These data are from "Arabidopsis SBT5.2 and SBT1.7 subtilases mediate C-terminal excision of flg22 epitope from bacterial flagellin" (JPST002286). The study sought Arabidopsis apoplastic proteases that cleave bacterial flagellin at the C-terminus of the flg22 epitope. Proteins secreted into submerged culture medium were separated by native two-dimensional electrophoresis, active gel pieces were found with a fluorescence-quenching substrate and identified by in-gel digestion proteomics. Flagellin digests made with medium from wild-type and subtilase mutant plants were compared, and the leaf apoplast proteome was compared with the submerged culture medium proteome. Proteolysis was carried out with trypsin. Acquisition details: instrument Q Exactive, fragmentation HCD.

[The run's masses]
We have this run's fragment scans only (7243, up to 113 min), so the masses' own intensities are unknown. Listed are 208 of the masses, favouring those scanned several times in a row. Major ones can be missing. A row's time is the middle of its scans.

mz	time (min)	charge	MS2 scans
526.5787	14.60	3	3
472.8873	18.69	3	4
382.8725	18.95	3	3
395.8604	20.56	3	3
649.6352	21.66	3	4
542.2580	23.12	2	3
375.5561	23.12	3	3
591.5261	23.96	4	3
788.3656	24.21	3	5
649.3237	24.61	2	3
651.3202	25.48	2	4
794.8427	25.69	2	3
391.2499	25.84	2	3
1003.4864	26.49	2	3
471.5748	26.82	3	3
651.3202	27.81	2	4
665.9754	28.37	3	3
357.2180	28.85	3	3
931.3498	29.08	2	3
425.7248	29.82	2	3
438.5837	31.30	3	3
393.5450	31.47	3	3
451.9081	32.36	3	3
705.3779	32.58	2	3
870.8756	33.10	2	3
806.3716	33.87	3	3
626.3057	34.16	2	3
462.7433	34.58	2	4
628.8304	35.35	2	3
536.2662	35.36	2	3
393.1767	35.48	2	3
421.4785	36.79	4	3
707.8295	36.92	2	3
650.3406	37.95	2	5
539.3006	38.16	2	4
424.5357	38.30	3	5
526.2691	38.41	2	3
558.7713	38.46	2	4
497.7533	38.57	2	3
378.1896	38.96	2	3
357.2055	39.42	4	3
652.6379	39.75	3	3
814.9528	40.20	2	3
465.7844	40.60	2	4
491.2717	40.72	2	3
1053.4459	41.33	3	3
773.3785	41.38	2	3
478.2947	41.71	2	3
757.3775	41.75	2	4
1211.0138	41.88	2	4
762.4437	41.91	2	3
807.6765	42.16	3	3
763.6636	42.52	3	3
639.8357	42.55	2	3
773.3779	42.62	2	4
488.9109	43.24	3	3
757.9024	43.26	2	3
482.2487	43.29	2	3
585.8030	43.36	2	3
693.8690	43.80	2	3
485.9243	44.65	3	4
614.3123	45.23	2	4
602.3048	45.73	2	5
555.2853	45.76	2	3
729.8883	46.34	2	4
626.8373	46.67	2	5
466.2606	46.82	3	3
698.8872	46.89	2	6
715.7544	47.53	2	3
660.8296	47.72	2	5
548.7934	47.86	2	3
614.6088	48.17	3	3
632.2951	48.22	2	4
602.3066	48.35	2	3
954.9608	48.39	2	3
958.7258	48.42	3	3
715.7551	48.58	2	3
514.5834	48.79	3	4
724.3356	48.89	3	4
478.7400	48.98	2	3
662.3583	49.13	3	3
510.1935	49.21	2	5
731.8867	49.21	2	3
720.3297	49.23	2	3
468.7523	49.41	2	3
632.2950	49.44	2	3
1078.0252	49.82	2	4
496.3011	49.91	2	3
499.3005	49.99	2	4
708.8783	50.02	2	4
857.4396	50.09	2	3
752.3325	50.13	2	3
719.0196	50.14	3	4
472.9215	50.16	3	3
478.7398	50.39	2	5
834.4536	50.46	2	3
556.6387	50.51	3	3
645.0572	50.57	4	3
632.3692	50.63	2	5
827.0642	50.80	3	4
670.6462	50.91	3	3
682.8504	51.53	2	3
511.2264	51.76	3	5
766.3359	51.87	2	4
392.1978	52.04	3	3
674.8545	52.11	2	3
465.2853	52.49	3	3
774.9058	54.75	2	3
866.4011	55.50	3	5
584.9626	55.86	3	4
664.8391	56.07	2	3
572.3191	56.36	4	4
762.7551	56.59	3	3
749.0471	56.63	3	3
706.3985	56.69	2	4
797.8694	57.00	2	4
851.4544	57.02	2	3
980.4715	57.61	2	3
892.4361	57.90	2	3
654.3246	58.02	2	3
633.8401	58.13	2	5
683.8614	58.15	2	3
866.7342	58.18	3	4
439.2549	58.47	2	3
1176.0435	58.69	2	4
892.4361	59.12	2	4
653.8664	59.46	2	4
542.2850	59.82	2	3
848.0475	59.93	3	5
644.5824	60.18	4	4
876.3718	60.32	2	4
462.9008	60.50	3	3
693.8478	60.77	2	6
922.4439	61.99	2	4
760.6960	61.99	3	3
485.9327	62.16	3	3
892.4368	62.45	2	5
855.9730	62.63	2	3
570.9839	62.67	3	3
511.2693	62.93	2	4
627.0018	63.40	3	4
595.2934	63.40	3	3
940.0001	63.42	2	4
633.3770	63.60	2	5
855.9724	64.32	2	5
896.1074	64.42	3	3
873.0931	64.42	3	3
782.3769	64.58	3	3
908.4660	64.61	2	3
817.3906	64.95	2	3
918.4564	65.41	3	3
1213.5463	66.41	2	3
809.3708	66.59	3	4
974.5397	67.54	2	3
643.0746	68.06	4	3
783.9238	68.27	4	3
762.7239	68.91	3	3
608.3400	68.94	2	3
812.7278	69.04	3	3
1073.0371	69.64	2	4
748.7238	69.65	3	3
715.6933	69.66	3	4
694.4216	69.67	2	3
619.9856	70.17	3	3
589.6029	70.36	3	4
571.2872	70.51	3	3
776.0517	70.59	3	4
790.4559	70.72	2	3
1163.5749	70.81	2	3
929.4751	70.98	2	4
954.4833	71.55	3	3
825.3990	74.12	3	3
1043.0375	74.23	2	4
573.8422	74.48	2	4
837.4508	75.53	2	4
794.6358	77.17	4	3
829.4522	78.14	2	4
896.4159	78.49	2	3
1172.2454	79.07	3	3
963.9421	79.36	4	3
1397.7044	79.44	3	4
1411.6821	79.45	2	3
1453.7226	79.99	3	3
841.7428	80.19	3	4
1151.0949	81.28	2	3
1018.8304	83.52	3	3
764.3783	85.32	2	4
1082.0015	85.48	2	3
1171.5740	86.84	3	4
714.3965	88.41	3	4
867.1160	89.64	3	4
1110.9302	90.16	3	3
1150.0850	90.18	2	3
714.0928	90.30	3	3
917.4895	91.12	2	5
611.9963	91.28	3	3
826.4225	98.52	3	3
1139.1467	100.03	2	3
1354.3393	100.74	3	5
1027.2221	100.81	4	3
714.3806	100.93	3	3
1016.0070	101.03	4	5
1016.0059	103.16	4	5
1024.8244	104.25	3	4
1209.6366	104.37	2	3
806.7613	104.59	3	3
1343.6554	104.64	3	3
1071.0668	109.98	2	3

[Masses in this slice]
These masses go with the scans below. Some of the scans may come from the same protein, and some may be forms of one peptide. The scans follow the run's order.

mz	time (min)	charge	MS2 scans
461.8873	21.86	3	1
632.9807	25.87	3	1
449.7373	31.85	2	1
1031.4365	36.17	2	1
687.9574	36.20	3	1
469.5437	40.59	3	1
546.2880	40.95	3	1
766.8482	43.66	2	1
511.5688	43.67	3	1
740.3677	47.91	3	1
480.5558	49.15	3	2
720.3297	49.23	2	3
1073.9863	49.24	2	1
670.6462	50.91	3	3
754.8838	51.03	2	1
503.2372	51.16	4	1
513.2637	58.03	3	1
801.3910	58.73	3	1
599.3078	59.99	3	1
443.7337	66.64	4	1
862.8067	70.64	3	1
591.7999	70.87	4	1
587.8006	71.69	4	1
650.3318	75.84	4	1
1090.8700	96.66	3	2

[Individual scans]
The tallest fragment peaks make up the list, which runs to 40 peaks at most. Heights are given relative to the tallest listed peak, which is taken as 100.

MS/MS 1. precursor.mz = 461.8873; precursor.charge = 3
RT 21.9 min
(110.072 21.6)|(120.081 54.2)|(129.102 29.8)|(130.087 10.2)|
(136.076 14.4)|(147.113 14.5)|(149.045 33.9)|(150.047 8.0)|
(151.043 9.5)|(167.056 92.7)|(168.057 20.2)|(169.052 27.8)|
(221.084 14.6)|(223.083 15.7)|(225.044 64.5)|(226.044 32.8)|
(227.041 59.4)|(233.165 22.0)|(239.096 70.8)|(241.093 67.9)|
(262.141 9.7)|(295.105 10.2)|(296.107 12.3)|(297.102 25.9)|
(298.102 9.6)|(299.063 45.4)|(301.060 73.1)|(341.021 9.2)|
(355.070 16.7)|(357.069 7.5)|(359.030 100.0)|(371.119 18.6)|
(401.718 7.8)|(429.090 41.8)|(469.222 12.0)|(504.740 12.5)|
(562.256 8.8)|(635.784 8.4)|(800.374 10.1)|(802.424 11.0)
Peak identities:
110.072: imm. H
120.081: imm. F
129.102: y1-H2O
130.087: y1-NH3
147.113: y1
233.165: a2
262.141: y2
469.222: y7++
504.740: y8++
562.256: y9++
635.784: y10++
800.374: y6
Rank 1: LFDAHC[+57.0215]HLQDK
Reliability: 0.99
Could also be: none close
From: T21P5.8 protein (At3g03500, Q9SRQ4, Arabidopsis thaliana)

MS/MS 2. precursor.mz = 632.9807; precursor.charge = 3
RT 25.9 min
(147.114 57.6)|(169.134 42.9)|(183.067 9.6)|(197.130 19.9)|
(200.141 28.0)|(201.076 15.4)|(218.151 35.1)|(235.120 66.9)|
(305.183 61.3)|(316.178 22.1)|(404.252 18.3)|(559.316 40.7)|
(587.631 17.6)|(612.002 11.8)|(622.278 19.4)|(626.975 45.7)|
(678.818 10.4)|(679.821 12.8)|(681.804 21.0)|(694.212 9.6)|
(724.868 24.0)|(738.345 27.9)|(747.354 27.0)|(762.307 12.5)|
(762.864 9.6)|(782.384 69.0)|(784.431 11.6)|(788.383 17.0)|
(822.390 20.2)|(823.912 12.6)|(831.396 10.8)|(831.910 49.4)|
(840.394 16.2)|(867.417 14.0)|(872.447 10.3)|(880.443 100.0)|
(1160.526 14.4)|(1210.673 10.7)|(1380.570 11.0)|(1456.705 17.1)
Peak identities:
147.114: y1
169.134: internal PV-CO
197.130: internal PV
200.141: y2-H2O
218.151: y2
235.120: b2
305.183: y3
316.178: b3-H2O
404.252: y4
559.316: y10++
626.975: p-H2O+++
681.804: b12-H2O++
724.868: y13++
738.345: b13-H2O++
747.354: b13++
762.307: b7-H2O
782.384: y14++
831.396: b15-H2O++
831.910: y15++
840.394: b15++
880.443: y16++
Rank 1: HPVDSDEVRESELVSAK
Reliability: 0.99
Could also be: none close
From: F9H16.4 protein (F9H16.4, Q9SYP0, Arabidopsis thaliana)

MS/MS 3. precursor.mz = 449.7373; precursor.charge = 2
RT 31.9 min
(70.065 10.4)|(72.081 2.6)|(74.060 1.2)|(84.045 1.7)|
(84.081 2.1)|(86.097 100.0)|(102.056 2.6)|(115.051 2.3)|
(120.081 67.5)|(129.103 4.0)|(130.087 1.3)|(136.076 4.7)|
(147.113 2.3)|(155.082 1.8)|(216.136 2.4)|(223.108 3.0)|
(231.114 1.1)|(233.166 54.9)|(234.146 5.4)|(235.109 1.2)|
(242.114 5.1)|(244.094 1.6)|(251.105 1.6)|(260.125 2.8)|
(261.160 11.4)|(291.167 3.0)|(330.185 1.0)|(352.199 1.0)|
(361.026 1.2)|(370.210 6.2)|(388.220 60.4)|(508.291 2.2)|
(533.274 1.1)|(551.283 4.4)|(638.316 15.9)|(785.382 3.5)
Peak identities:
70.065: imm. P
84.081: imm. K-NH3
86.097: imm. L/I
120.081: imm. F
129.103: y1-H2O
130.087: y1-NH3
136.076: imm. Y
147.113: y1
155.082: internal PG
216.136: y2-H2O
223.108: internal SY-CO
233.166: a2
234.146: y2
235.109: internal FS
242.114: internal PGS
251.105: internal SY
261.160: b2
291.167: y3
330.185: b3-H2O
370.210: y4-H2O
388.220: y4
533.274: y5-H2O
551.283: y5
638.316: y6
785.382: y7
Rank 1: LFSYPGSK
Reliability: 0.99
Could also be: none close
From: T21P5.8 protein (At3g03500, Q9SRQ4, Arabidopsis thaliana)

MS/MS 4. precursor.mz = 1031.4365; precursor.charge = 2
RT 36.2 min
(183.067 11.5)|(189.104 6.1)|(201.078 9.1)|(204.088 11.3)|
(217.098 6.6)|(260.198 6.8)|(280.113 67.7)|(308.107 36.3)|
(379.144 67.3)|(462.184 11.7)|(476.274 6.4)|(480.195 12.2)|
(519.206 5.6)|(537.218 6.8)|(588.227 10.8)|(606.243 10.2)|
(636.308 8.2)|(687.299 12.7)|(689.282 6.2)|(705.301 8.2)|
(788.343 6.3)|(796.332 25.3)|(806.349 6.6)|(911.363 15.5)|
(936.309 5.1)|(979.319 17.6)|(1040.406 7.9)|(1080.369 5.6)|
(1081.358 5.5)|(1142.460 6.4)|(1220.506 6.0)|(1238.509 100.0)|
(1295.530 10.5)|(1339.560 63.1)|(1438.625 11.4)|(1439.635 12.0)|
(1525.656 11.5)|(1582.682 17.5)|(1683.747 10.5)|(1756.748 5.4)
Peak identities:
260.198: y2
280.113: a2
308.107: b2
379.144: b3
462.184: b4-H2O
476.274: y4
480.195: b4
519.206: b5-H2O
537.218: b5
606.243: b6-H2O
636.308: y5
705.301: b7-H2O
796.332: y6
806.349: b8-H2O
911.363: y7
1040.406: y8
1220.506: y10-H2O
1238.509: y10
1339.560: y11
1438.625: y12
1439.635: y12 M+1
1525.656: y13
1582.682: y14
1683.747: y15
Rank 1: C[+57.0215]FATGSVTPTEDC[+57.0215]C[+57.0215]TDLK
Reliability: 0.99
Could also be: none close
From: Non-specific lipid transfer protein GPI-anchored 28 (LTPG28, Q1G3I0, Arabidopsis thaliana)

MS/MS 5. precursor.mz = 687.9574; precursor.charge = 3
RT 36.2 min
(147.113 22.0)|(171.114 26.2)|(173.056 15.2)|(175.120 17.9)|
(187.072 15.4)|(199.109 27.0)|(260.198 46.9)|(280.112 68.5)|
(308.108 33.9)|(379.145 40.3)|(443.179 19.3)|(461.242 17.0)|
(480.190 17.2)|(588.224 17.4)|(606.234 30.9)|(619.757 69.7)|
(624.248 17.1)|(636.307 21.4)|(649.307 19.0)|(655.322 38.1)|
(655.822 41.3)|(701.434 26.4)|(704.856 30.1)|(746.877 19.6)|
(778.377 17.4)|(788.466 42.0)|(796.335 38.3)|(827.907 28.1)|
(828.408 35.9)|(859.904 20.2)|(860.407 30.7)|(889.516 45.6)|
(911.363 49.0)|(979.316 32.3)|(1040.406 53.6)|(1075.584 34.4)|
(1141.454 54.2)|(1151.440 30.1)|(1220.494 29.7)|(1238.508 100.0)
Same neutral mass as scan 4, at another charge and at about the same time. The peaks in common include scan 4's b3, b4, y2, y5, y6, y7, y8 and y10.
Peak identities:
147.113: y1
171.114: internal TP-CO
199.109: internal TP
260.198: y2
280.112: a2
308.108: b2
379.145: b3
443.179: internal PTED
480.190: b4
606.234: b6-H2O
619.757: y10++
624.248: b6
636.307: y5
796.335: y6
911.363: y7
1040.406: y8
1141.454: y9
1220.494: y10-H2O
1238.508: y10
Rank 1: C[+57.0215]FATGSVTPTEDC[+57.0215]C[+57.0215]TDLK
Reliability: 0.99
Could also be: none close
From: Non-specific lipid transfer protein GPI-anchored 28 (LTPG28, Q1G3I0, Arabidopsis thaliana)

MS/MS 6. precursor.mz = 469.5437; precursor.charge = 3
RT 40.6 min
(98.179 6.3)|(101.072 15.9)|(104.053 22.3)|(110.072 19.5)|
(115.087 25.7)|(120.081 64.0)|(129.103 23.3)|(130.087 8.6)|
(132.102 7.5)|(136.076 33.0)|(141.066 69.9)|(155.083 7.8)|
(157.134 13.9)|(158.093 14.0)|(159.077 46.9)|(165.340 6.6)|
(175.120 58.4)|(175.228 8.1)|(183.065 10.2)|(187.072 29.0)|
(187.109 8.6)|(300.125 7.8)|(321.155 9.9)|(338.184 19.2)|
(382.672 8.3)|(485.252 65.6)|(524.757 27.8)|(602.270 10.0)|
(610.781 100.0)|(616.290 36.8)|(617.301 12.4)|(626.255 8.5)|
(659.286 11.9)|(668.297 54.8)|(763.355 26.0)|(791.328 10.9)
Peak identities:
104.053: imm. M
120.081: imm. F
136.076: imm. Y
158.093: y1-NH3
159.077: a2
175.120: y1
187.072: b2
321.155: y2-NH3
338.184: y2
485.252: y3
524.757: y7++
602.270: y9-NH3++
610.781: y9++
616.290: y4
626.255: b6-H2O
659.286: y10-H2O++
668.297: y10++
763.355: y5
791.328: b7
Rank 1: ADGDREFMFYR
Reliability: 0.99
Could also be: none close
From: Probable fructokinase-1 (At2g31390, Q9SID0, Arabidopsis thaliana)

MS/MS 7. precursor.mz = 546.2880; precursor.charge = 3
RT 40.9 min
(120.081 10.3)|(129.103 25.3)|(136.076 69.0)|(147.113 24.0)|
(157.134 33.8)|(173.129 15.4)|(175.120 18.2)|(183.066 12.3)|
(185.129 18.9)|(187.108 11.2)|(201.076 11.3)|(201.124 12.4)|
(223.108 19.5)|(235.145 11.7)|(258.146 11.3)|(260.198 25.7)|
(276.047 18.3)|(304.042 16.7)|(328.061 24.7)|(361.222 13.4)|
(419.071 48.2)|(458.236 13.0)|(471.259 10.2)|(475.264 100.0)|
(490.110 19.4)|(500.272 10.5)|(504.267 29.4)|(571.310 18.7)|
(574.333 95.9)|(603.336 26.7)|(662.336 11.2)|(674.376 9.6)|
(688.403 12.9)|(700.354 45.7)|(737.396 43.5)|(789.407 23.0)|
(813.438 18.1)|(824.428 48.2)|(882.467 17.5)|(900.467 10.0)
Peak identities:
136.076: imm. Y
157.134: internal LA-CO
173.129: internal LS-CO
175.120: y1
185.129: internal LA
187.108: internal SV
201.124: internal LS
258.146: b2
361.222: y3
458.236: y4-NH3
475.264: y4
500.272: b4
571.310: b5
574.333: y5
700.354: b6
737.396: y6
813.438: b7
824.428: y7
882.467: b8-H2O
900.467: b8
Rank 1: KEELAELSYVNSVR
Reliability: 0.99
Could also be: none close
From: T21P5.8 protein (At3g03500, Q9SRQ4, Arabidopsis thaliana)

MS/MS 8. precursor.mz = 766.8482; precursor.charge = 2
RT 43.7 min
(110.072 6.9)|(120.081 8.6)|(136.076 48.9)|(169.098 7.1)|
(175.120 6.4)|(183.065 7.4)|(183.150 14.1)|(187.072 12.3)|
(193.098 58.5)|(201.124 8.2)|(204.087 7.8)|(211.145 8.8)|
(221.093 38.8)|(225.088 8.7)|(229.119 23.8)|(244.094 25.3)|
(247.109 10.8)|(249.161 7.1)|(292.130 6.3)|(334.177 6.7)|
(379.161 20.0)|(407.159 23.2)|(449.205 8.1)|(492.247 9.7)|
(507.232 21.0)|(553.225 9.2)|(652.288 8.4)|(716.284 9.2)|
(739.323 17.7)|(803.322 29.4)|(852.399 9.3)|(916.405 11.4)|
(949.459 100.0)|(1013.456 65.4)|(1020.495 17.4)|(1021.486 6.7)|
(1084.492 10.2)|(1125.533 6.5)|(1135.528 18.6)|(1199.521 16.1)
Peak identities:
136.076: imm. Y
169.098: internal AP
175.120: y1
183.150: internal PL-CO
187.072: internal DA
193.098: a2
201.124: internal LS
211.145: internal PL
221.093: b2
229.119: internal ID
334.177: b3
449.205: b4
507.232: y8++
553.225: y4
652.288: y5-CH4SO
716.284: y5
739.323: y6-CH4SO
803.322: y6
916.405: y7
949.459: y8-CH4SO
1013.456: y8
1020.495: y9-CH4SO
1084.492: y9
1135.528: y10-CH4SO
1199.521: y10
Rank 1: GYIDAPLSYC[+57.0215]M[+15.9949]AR
Reliability: 0.99
Could also be: none close
From: Defensin-like protein 194 (ATTI3, O22867, Arabidopsis thaliana)

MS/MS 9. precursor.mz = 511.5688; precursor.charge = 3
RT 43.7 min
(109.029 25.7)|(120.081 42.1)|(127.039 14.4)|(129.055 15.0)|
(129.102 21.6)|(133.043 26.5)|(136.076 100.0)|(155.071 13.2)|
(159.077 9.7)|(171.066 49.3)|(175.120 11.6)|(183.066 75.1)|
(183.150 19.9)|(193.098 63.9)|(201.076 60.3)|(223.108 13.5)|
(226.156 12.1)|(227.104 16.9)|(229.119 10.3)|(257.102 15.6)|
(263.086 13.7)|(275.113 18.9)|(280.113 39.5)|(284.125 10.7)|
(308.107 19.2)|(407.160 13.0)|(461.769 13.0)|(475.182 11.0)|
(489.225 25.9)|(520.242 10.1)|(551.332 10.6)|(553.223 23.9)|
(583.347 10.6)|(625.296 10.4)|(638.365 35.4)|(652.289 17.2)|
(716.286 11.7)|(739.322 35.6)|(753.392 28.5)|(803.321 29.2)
The same neutral mass as scan 8, at another charge and at about the same time. Recurring here: scan 8's y1, y4, y5 and y6.
Peak identities:
133.043: imm. C(cam)
136.076: imm. Y
175.120: y1
193.098: a2
284.125: internal DAP
489.225: y4-CH4SO
520.242: b5
553.223: y4
652.289: y5-CH4SO
716.286: y5
739.322: y6-CH4SO
803.321: y6
Rank 1: GYIDAPLSYC[+57.0215]M[+15.9949]AR
Reliability: 0.90
Could also be: none close
From: Defensin-like protein 194 (ATTI3, O22867, Arabidopsis thaliana)

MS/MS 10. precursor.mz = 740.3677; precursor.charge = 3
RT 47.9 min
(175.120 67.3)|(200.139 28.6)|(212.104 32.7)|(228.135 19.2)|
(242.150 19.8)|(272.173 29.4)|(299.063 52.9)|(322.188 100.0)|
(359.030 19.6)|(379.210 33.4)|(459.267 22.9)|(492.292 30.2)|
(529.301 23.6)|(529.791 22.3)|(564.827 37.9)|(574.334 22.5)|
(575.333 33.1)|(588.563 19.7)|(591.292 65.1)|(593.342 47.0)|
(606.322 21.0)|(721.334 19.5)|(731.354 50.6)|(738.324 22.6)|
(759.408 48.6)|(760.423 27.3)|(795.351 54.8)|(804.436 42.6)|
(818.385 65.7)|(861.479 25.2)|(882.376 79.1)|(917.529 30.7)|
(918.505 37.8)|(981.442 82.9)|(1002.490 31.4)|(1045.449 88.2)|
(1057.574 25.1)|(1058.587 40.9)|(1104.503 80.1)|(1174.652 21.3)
Peak identities:
175.120: y1
200.139: internal NI-CO
212.104: internal PN
228.135: internal NI
242.150: b2
322.188: y2
379.210: b3
459.267: b8++
492.292: b4
529.301: b10-H2O++
529.791: b10-NH3++
575.333: b5-H2O
591.292: y5
593.342: b5
731.354: y7-CH4SO
738.324: y6
795.351: y7
804.436: b7
818.385: y8-CH4SO
882.376: y8
917.529: b8
981.442: y9-CH4SO
1045.449: y9
1057.574: b10-H2O
1174.652: b11
Rank 1: IQHLTPNIGTVYSGM[+15.9949]GPDFR
Reliability: 0.99
Could also be: none close
From: Proteasome subunit alpha type-2-B (PAB2, Q8L4A7, Arabidopsis thaliana)

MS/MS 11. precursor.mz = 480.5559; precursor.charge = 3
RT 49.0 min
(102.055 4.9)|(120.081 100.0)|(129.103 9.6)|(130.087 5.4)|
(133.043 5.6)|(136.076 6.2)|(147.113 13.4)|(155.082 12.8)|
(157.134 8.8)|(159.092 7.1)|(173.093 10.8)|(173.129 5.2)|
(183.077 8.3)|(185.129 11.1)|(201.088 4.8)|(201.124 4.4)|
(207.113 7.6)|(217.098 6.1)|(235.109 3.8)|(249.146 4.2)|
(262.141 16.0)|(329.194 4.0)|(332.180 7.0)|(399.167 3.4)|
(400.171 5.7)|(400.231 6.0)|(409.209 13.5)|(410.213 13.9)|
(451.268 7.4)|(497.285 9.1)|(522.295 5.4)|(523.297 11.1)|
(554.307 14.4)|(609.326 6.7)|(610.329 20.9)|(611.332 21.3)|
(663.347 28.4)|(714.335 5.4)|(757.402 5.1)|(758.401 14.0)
Peak identities:
120.081: imm. F
133.043: imm. C(cam)
136.076: imm. Y
159.092: imm. W
249.146: y5++
329.194: y3
400.231: y4
497.285: y5
554.307: y6
714.335: y7
Rank 1: YGWTAFC[+57.0215]GPAGPR
Reliability: 0.90
Could also be: none close
From: Hevein-like preproprotein (HEL, P43082, Arabidopsis thaliana) (or a close relative)

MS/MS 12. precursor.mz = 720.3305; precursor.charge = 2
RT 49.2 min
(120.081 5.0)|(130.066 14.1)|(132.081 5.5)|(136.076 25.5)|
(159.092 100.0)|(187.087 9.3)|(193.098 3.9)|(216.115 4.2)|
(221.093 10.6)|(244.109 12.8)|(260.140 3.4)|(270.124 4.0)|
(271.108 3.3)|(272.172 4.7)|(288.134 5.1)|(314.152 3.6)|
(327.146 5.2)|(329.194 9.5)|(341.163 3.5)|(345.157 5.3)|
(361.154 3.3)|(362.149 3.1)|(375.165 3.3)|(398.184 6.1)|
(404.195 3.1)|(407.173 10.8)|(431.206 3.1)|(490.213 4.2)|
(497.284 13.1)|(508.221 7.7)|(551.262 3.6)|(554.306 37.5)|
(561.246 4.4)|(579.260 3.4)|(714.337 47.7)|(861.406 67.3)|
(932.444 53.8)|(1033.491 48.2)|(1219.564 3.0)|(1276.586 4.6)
The same neutral mass as scan 11, in a different charge state and at about the same time. Shared peaks include that scan's y3, y5, y6 and y7.
Peak identities:
120.081: imm. F
136.076: imm. Y
159.092: imm. W
193.098: a2
216.115: internal GW-CO
221.093: b2
244.109: internal GW
260.140: internal WT-CO
270.124: internal WT-H2O
272.172: y2
288.134: internal WT
327.146: internal GWT-H2O
329.194: y3
345.157: internal GWT
407.173: b3
431.206: y8++
490.213: b4-H2O
497.284: y5
508.221: b4
551.262: a5
554.306: y6
561.246: b5-H2O
579.260: b5
714.337: y7
861.406: y8
932.444: y9
1033.491: y10
1219.564: y11
1276.586: y12
Rank 1: YGWTAFC[+57.0215]GPAGPR
Reliability: 0.99
Could also be: none close
From: Hevein-like preproprotein (HEL, P43082, Arabidopsis thaliana) (or a close relative)

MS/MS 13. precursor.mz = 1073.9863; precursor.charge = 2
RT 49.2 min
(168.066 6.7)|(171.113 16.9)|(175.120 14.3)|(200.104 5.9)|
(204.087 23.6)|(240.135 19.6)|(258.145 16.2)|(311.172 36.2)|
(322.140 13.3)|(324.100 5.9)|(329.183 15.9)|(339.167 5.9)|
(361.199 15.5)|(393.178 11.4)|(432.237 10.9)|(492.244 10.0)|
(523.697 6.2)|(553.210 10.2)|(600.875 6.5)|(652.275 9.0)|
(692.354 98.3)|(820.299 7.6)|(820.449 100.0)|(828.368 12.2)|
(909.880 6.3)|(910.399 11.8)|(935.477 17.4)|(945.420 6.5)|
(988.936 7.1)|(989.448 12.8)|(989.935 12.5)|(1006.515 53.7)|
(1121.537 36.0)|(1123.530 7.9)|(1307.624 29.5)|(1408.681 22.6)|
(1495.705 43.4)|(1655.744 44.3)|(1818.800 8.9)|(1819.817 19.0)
Peak identities:
171.113: b2
175.120: y1
240.135: b3-H2O
258.145: b3
311.172: b4-H2O
322.140: internal SAY
324.100: internal YC[+57.0215]
329.183: b4
361.199: y2
432.237: y3
492.244: b5
652.275: b6
692.354: y5
820.449: y6
828.368: y13++
935.477: y7
945.420: y15++
988.936: y16++
1006.515: y8
1121.537: y9
1307.624: y10
1408.681: y11
1495.705: y12
1655.744: y13
1818.800: y14
1819.817: y14 M+1
Rank 1: AVSAYC[+57.0215]STWDADKPYAWR
Reliability: 0.99
Could also be: none close
From: Hevein-like preproprotein (HEL, P43082, Arabidopsis thaliana)

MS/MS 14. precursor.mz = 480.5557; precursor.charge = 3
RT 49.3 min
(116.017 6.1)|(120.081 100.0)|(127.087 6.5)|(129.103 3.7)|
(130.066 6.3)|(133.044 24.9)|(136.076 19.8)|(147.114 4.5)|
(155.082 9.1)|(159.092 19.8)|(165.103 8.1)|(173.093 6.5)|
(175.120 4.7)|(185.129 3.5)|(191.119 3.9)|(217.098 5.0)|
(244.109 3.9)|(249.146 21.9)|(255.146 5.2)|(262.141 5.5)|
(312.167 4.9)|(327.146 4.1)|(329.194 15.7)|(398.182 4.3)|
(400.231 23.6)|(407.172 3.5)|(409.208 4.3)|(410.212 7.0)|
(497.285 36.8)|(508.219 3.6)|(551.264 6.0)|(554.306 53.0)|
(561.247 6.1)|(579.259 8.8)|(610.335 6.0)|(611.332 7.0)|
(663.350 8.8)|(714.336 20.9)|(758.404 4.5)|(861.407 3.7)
The same precursor as scan 11 and at about the same time. Shared peaks include that scan's y3, y4, y5, y5++, y6 and y7.
Peak identities:
120.081: imm. F
127.087: internal GP-CO
133.044: imm. C(cam)
136.076: imm. Y
155.082: internal GP
159.092: imm. W
165.103: y3++
173.093: internal TA
175.120: y1
244.109: internal GW
249.146: y5++
255.146: y2-NH3
312.167: y3-NH3
329.194: y3
400.231: y4
407.172: b3
497.285: y5
508.219: b4
551.264: a5
554.306: y6
561.247: b5-H2O
579.259: b5
714.336: y7
861.407: y8
Rank 1: YGWTAFC[+57.0215]GPAGPR
Reliability: 0.99
Could also be: none close
From: Hevein-like preproprotein (HEL, P43082, Arabidopsis thaliana) (or a close relative)

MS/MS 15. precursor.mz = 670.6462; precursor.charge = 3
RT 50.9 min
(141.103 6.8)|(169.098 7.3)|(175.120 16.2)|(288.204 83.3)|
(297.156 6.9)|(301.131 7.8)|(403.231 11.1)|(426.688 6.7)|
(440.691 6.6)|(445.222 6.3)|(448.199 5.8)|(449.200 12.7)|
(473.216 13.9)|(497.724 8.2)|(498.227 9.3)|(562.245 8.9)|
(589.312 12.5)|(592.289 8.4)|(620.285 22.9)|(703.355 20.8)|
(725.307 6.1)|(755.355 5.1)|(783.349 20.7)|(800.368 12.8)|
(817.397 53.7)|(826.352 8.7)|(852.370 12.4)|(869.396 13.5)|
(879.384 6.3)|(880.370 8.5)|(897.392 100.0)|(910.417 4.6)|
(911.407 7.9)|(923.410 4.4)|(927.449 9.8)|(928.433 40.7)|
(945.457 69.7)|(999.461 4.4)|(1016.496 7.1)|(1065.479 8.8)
Peak identities:
141.103: internal PA-CO
169.098: internal PA
175.120: y1
288.204: y2
297.156: internal PAQ
301.131: internal YH
403.231: y3
440.691: b7-NH3++
445.222: a4
448.199: internal YHF
449.200: b7++
473.216: b4
497.724: b8++
498.227: b8++ M+1
562.245: internal HFYN
589.312: y4
592.289: a5
620.285: b5
703.355: y5
755.355: a6
783.349: b6
800.368: y6-NH3
817.397: y6
869.396: a7
879.384: b7-H2O
880.370: b7-NH3
897.392: b7
910.417: y14-H2O++
927.449: y7-H2O
928.433: y7-NH3
945.457: y7
999.461: y8-NH3
1016.496: y8
1065.479: b9
Rank 1: ATYHFYNPAQNNWDLR
Reliability: 0.99
Could also be: none close
From: Hevein-like preproprotein (HEL, P43082, Arabidopsis thaliana)

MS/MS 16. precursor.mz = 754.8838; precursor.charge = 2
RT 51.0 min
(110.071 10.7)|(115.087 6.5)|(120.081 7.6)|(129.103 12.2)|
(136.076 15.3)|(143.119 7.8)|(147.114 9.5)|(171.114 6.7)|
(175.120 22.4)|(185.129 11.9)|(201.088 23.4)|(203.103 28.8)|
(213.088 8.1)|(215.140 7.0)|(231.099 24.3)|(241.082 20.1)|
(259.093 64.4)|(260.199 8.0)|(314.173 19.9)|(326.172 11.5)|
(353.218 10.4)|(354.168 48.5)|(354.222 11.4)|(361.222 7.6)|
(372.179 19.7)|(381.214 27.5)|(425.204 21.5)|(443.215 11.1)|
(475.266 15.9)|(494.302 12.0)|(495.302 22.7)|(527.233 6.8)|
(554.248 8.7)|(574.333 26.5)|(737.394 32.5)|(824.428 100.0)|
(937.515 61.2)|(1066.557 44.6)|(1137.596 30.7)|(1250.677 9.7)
Against scan 7, this peptide measures about 128.09 Da lighter. Shared peaks include that scan's y1, y3, y4, y5, y6 and y7. Shifted by that mass: that scan's b4 to 372.179 (b3 here), b5 to 443.215 (b4 here).
Peak identities:
136.076: imm. Y
175.120: y1
185.129: internal LA
201.088: internal AE
231.099: a2
241.082: b2-H2O
259.093: b2
314.173: internal ELA
354.168: b3-H2O
361.222: y3
372.179: b3
425.204: b4-H2O
443.215: b4
475.266: y4
554.248: b5-H2O
574.333: y5
737.394: y6
824.428: y7
937.515: y8
1066.557: y9
1137.596: y10
1250.677: y11
Rank 1: EELAELSYVNSVR
Reliability: 0.99
Could also be: none close
From: T21P5.8 protein (At3g03500, Q9SRQ4, Arabidopsis thaliana)

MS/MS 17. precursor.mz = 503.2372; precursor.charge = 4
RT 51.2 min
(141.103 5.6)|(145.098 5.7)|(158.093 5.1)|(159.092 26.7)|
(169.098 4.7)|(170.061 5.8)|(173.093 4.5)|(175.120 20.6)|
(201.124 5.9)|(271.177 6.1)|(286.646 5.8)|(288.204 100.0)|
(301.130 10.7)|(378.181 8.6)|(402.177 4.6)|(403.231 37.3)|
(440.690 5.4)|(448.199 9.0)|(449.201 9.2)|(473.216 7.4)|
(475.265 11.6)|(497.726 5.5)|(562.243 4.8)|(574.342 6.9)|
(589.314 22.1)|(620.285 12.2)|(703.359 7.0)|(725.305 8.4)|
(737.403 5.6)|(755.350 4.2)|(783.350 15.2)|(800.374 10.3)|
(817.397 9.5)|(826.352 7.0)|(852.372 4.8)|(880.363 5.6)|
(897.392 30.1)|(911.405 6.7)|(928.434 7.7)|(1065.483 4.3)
Same neutral mass as scan 15, at another charge and at about the same time. The peaks in common include that scan's b8++, b9, y1, y2, y3, y4, y5 and y6.
Peak identities:
141.103: internal PA-CO
145.098: a2
158.093: y1-NH3
159.092: imm. W
169.098: internal PA
173.093: b2
175.120: y1
271.177: y2-NH3
286.646: y4-NH3++
288.204: y2
301.130: internal YH
402.177: internal TYH
403.231: y3
440.690: b7-NH3++
448.199: internal YHF
449.201: b7++
473.216: b4
497.726: b8++
562.243: internal HFYN
589.314: y4
620.285: b5
703.359: y5
755.350: a6
783.350: b6
800.374: y6-NH3
817.397: y6
880.363: b7-NH3
897.392: b7
928.434: y7-NH3
1065.483: b9
Rank 1: ATYHFYNPAQNNWDLR
Reliability: 0.99
Could also be: none close
From: Hevein-like preproprotein (HEL, P43082, Arabidopsis thaliana)

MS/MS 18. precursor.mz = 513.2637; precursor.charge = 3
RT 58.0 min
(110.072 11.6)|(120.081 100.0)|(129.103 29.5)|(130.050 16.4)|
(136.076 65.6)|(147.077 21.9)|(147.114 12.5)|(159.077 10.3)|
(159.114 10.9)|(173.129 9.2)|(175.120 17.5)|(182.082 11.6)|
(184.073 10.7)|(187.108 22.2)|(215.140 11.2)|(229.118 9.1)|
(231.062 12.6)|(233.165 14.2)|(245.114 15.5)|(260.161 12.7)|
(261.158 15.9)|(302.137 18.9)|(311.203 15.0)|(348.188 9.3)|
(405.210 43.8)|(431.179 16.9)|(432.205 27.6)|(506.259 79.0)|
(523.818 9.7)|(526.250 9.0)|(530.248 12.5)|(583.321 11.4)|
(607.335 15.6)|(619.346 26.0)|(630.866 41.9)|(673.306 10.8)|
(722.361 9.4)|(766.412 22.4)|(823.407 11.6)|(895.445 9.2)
Peak identities:
120.081: imm. F
129.103: y1-H2O
147.114: y1
159.077: internal TG
159.114: a2
187.108: b2
215.140: internal LT
229.118: internal VE
261.158: y2
302.137: b3
348.188: y3
405.210: y4
431.179: internal SDVE
506.259: y5
530.248: b5
619.346: y6
766.412: y7
895.445: y8
Rank 1: VSDVELEFLTGSNK
Reliability: 0.99
Could also be: none close
From: Probable fructokinase-1 (At2g31390, Q9SID0, Arabidopsis thaliana)

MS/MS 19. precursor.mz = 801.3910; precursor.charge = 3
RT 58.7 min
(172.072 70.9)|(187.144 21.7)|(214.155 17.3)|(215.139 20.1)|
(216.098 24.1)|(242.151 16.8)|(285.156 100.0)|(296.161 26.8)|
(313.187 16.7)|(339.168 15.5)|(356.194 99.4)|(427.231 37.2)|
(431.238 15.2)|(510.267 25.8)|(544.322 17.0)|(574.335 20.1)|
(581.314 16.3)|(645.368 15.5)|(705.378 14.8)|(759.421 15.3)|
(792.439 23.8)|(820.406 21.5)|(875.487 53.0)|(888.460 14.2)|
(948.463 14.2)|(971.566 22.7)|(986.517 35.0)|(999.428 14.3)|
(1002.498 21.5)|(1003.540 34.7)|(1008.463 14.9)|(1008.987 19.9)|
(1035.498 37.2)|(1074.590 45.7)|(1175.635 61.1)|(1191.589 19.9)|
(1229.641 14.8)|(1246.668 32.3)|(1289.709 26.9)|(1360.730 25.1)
Peak identities:
705.378: y6
820.406: y7
948.463: y8
999.428: b10
1035.498: y9
1191.589: y11
Rank 1: VDAPSIADDDVLGVSQDSQTLEK
Reliability: 0.90
Could also be: none close
From: F9H16.4 protein (F9H16.4, Q9SYP0, Arabidopsis thaliana)

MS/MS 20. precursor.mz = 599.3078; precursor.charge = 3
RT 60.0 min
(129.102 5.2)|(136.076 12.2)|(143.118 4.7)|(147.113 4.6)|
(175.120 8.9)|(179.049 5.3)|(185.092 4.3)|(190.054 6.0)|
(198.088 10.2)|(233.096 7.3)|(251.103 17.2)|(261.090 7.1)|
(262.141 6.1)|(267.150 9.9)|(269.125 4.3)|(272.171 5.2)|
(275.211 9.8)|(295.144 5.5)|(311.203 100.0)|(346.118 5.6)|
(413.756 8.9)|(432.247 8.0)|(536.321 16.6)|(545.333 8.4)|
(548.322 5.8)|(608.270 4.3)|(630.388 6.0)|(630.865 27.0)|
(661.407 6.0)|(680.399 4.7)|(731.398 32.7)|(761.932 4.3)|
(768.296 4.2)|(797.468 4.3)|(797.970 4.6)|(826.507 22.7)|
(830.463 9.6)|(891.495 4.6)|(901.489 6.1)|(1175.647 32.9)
Peak identities:
129.102: y1-H2O
147.113: y1
262.141: y2
267.150: a2
295.144: b2
432.247: y4
545.333: y5
608.270: b5-H2O
731.398: y7
830.463: y8
901.489: y9
Rank 1: FFETTPTAAVGEIGLDK
Reliability: 0.99
Could also be: none close
From: T21P5.8 protein (At3g03500, Q9SRQ4, Arabidopsis thaliana)

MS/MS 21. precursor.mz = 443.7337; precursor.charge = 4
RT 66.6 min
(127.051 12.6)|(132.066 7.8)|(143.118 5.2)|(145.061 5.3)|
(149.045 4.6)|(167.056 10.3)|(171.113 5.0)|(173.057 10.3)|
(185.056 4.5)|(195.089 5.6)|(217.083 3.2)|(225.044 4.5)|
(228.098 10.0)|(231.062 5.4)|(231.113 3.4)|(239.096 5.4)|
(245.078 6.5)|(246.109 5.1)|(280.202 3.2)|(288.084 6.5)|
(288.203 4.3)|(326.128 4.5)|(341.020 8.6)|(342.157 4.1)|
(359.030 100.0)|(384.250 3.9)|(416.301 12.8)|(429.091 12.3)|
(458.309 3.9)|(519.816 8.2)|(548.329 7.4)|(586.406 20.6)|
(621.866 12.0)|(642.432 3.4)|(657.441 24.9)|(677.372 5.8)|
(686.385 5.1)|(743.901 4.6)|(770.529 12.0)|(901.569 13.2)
Peak identities:
143.118: a2
171.113: b2
288.084: internal GDD
326.128: internal GHM
342.157: internal FGH
416.301: y3
519.816: y9++
548.329: y10++
586.406: y5
621.866: y11++
657.441: y6
677.372: y12-H2O++
686.385: y12++
743.901: y13++
770.529: y7
901.569: y8
Rank 1: LGDDEFGHMLAGILRK
Reliability: 0.99
Could also be: none close
From: Probable fructokinase-1 (At2g31390, Q9SID0, Arabidopsis thaliana) (or a close relative)

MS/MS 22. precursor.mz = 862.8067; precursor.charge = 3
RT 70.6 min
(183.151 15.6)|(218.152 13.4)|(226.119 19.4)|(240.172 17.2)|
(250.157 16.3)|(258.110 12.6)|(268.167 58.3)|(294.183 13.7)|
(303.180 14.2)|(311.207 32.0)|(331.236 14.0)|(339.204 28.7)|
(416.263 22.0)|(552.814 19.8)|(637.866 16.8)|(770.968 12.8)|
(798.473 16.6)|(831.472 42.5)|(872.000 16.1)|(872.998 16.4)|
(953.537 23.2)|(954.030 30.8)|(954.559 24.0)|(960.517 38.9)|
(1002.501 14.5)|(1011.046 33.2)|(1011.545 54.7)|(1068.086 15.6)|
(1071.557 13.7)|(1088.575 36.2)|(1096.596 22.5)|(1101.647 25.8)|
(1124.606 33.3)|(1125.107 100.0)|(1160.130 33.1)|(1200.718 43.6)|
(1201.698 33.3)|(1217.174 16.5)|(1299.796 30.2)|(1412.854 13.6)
Peak identities:
218.152: y2
226.119: internal PQ
240.172: a3
250.157: b3-H2O
268.167: b3
311.207: a4
331.236: y3
339.204: b4
770.968: y13++
798.473: y7
872.000: y15++
953.537: y16++
954.030: y16++ M+1
1011.046: y17++
1011.545: y17++ M+1
1101.647: y9
1124.606: y20++
1160.130: y21++
1200.718: y10
1299.796: y11
1412.854: y12
Rank 1: GPLAGGIDYSDQLVVFRPQLELAK
Reliability: 0.99
Could also be: none close
From: T21P5.8 protein (At3g03500, Q9SRQ4, Arabidopsis thaliana)

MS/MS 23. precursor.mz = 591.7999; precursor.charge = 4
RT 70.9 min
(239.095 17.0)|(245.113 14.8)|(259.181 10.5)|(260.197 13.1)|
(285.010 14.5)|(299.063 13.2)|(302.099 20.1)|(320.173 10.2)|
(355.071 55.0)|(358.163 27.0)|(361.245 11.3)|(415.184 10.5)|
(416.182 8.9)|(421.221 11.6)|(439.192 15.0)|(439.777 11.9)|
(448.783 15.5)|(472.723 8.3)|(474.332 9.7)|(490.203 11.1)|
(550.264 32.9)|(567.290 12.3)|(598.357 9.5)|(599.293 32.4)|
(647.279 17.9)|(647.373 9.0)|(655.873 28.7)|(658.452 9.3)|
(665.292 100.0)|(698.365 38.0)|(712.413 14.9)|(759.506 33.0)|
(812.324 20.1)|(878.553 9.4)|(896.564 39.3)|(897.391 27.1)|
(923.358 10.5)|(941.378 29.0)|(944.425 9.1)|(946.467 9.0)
Peak identities:
260.197: y2
302.099: internal DDA
320.173: b2
358.163: internal ELD
361.245: y3
415.184: internal LDDA
421.221: b3
439.777: y8-H2O++
448.783: y8++
474.332: y4
550.264: b4
598.357: y11++
647.279: b5-H2O
655.873: y12++
658.452: y6
665.292: b5
712.413: y13++
759.506: y7
812.324: b6
878.553: y8-H2O
896.564: y8
923.358: b7-H2O
941.378: b7
Rank 1: RYTEDM[+15.9949]ELDDAIHTAILTLK
Reliability: 0.99
Could also be: none close
From: Proteasome subunit alpha type-2-B (PAB2, Q8L4A7, Arabidopsis thaliana) (or a close relative)

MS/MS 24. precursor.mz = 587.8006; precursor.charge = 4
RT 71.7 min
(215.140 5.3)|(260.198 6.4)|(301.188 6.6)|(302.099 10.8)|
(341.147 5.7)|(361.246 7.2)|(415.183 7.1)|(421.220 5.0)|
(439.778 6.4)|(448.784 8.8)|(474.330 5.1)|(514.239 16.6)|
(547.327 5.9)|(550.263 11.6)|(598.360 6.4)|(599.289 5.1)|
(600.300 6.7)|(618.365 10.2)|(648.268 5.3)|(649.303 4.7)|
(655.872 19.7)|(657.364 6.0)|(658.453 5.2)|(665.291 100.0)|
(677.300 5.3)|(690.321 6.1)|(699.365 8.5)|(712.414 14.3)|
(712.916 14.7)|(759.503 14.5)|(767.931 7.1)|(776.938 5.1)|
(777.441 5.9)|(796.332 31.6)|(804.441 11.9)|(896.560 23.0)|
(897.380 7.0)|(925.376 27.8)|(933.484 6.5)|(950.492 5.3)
Against scan 23, the neutral mass is about 16.00 Da lighter. Recurring here: scan 23's y4, y6, y7, y8, y8++, y11++, y12++ and y13++. Moved by the same mass: scan 23's b6 to 796.332, b7 to 925.376.
Peak identities:
215.140: internal LT
260.198: y2
302.099: internal DDA
361.246: y3
415.183: internal LDDA
421.220: b3
439.778: y8-H2O++
448.784: y8++
474.330: y4
550.263: b4
598.360: y11++
648.268: b5-NH3
655.872: y12++
658.453: y6
665.291: b5
712.414: y13++
712.916: y13++ M+1
759.503: y7
767.931: y14-H2O++
776.938: y14++
777.441: y14++ M+1
796.332: b6
896.560: y8
897.380: a7
925.376: b7
Rank 1: RYTEDMELDDAIHTAILTLK
Reliability: 0.99
Could also be: none close
From: Proteasome subunit alpha type-2-B (PAB2, Q8L4A7, Arabidopsis thaliana) (or a close relative)

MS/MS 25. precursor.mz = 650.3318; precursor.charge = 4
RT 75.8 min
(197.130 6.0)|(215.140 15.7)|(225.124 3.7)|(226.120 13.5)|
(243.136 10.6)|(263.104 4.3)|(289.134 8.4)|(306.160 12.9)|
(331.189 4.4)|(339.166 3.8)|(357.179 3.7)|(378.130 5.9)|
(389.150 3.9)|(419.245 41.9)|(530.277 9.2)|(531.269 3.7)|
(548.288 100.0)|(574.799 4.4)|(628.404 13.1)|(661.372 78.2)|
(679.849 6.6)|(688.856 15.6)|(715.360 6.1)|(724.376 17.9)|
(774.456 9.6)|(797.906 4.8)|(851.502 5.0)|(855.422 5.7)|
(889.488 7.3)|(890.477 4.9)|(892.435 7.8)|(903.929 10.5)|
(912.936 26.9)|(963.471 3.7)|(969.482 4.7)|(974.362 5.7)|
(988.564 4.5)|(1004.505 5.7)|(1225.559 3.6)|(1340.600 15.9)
Peak identities:
197.130: internal PV
215.140: a2
225.124: b2-H2O
243.136: b2
263.104: internal FD
289.134: y2-NH3
306.160: y2
331.189: y5++
339.166: b3-H2O
357.179: b3
378.130: internal FDD
389.150: internal C[+57.0215]ID
419.245: y3
530.277: y4-H2O
548.288: y4
574.799: b10++
661.372: y5
679.849: b12-H2O++
688.856: b12++
724.376: b13++
774.456: y6
797.906: b14++
851.502: b8
855.422: b15++
889.488: y7
903.929: b16-H2O++
912.936: b16++
969.482: b17++
988.564: b9
1004.505: y8
Rank 1: ELNKPVAVHC[+57.0215]IDAFDDLLEIMR
Reliability: 0.99
Could also be: none close
From: T21P5.8 protein (At3g03500, Q9SRQ4, Arabidopsis thaliana)

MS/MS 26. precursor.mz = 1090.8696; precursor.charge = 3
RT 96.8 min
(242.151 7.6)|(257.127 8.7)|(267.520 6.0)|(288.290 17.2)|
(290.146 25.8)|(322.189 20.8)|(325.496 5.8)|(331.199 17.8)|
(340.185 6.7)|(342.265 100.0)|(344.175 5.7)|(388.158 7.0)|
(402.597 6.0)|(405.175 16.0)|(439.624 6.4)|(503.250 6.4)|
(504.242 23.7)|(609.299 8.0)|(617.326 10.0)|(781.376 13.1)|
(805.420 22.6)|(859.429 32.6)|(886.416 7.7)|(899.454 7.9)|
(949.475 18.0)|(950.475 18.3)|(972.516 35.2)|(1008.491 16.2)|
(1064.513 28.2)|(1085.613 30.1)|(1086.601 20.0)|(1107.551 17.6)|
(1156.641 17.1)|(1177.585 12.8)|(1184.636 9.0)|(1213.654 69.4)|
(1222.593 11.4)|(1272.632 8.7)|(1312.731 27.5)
Peak identities:
242.151: internal QI
290.146: y2
405.175: y3
504.242: y4
617.326: y5
859.429: y7
972.516: y8
1008.491: b10
1085.613: y9
1107.551: b11
1156.641: y10
1213.654: y11
1222.593: b12
1312.731: y12
Rank 1: GAVDPFHVNAVDTTGAGDSFVGALLNQIVDDR
Reliability: 0.90
Could also be: none close
From: Probable fructokinase-1 (At2g31390, Q9SID0, Arabidopsis thaliana)

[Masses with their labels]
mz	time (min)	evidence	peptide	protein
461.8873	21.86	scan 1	LFDAHC[+57.0215]HLQDK	T21P5.8 protein (Q9SRQ4)
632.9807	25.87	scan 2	HPVDSDEVRESELVSAK	F9H16.4
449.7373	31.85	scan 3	LFSYPGSK	T21P5.8 protein (Q9SRQ4)
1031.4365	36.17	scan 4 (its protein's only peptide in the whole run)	C[+57.0215]FATGSVTPTEDC[+57.0215]C[+57.0215]TDLK	LTPG28 (rests on one peptide)
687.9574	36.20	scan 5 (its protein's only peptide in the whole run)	C[+57.0215]FATGSVTPTEDC[+57.0215]C[+57.0215]TDLK	LTPG28 (rests on one peptide)
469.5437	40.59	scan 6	ADGDREFMFYR	At2g31390
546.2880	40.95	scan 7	KEELAELSYVNSVR	T21P5.8 protein (Q9SRQ4)
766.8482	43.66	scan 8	GYIDAPLSYC[+57.0215]M[+15.9949]AR	ATTI3
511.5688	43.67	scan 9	GYIDAPLSYC[+57.0215]M[+15.9949]AR	ATTI3
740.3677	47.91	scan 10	IQHLTPNIGTVYSGM[+15.9949]GPDFR	PAB2
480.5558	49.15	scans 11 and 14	YGWTAFC[+57.0215]GPAGPR	HEL (or a close relative)
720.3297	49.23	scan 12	YGWTAFC[+57.0215]GPAGPR	HEL (or a close relative)
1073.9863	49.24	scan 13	AVSAYC[+57.0215]STWDADKPYAWR	HEL
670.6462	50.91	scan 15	ATYHFYNPAQNNWDLR	HEL
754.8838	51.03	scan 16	EELAELSYVNSVR	T21P5.8 protein (Q9SRQ4)
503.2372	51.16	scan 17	ATYHFYNPAQNNWDLR	HEL
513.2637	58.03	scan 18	VSDVELEFLTGSNK	At2g31390
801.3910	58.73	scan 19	VDAPSIADDDVLGVSQDSQTLEK	F9H16.4
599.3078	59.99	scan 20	FFETTPTAAVGEIGLDK	T21P5.8 protein (Q9SRQ4)
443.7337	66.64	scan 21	LGDDEFGHMLAGILRK	At2g31390 (or a close relative)
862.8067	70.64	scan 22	GPLAGGIDYSDQLVVFRPQLELAK	T21P5.8 protein (Q9SRQ4)
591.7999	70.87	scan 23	RYTEDM[+15.9949]ELDDAIHTAILTLK	PAB2 (or a close relative)
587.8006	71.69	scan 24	RYTEDMELDDAIHTAILTLK	PAB2 (or a close relative)
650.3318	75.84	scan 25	ELNKPVAVHC[+57.0215]IDAFDDLLEIMR	T21P5.8 protein (Q9SRQ4)
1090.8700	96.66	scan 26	GAVDPFHVNAVDTTGAGDSFVGALLNQIVDDR	At2g31390

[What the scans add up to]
- Scans 1, 3, 7, 16, 20, 22 and 25: 7 peptides of T21P5.8 protein (At3g03500, Q9SRQ4, Arabidopsis thaliana). These scans cover residues 3-13, 82-144 and 246-267 of its 272 residues.
- Scans 2 and 19: 2 peptides of F9H16.4 protein (F9H16.4, Q9SYP0, Arabidopsis thaliana). These scans cover residues 97-119 and 238-254 of its 1498 residues.
- Scans 6, 18, 21 and 26: 4 peptides of Probable fructokinase-1 (At2g31390, Q9SID0, Arabidopsis thaliana). These scans cover residues 63-78, 103-113, 200-213 and 248-279 of its 325 residues. 1 of the peptides could also come from a close relative.
- Scans 10, 23 and 24: 2 peptides of Proteasome subunit alpha type-2-B (PAB2, Q8L4A7, Arabidopsis thaliana). These scans cover residues 65-84 and 177-196 of its 235 residues. 1 of the peptides could also come from a close relative.
- Scans 11, 12, 13, 14, 15 and 17: 3 peptides of Hevein-like preproprotein (HEL, P43082, Arabidopsis thaliana). These scans cover residues 79-112 and 115-127 of its 212 residues. 1 of the peptides could also come from a close relative.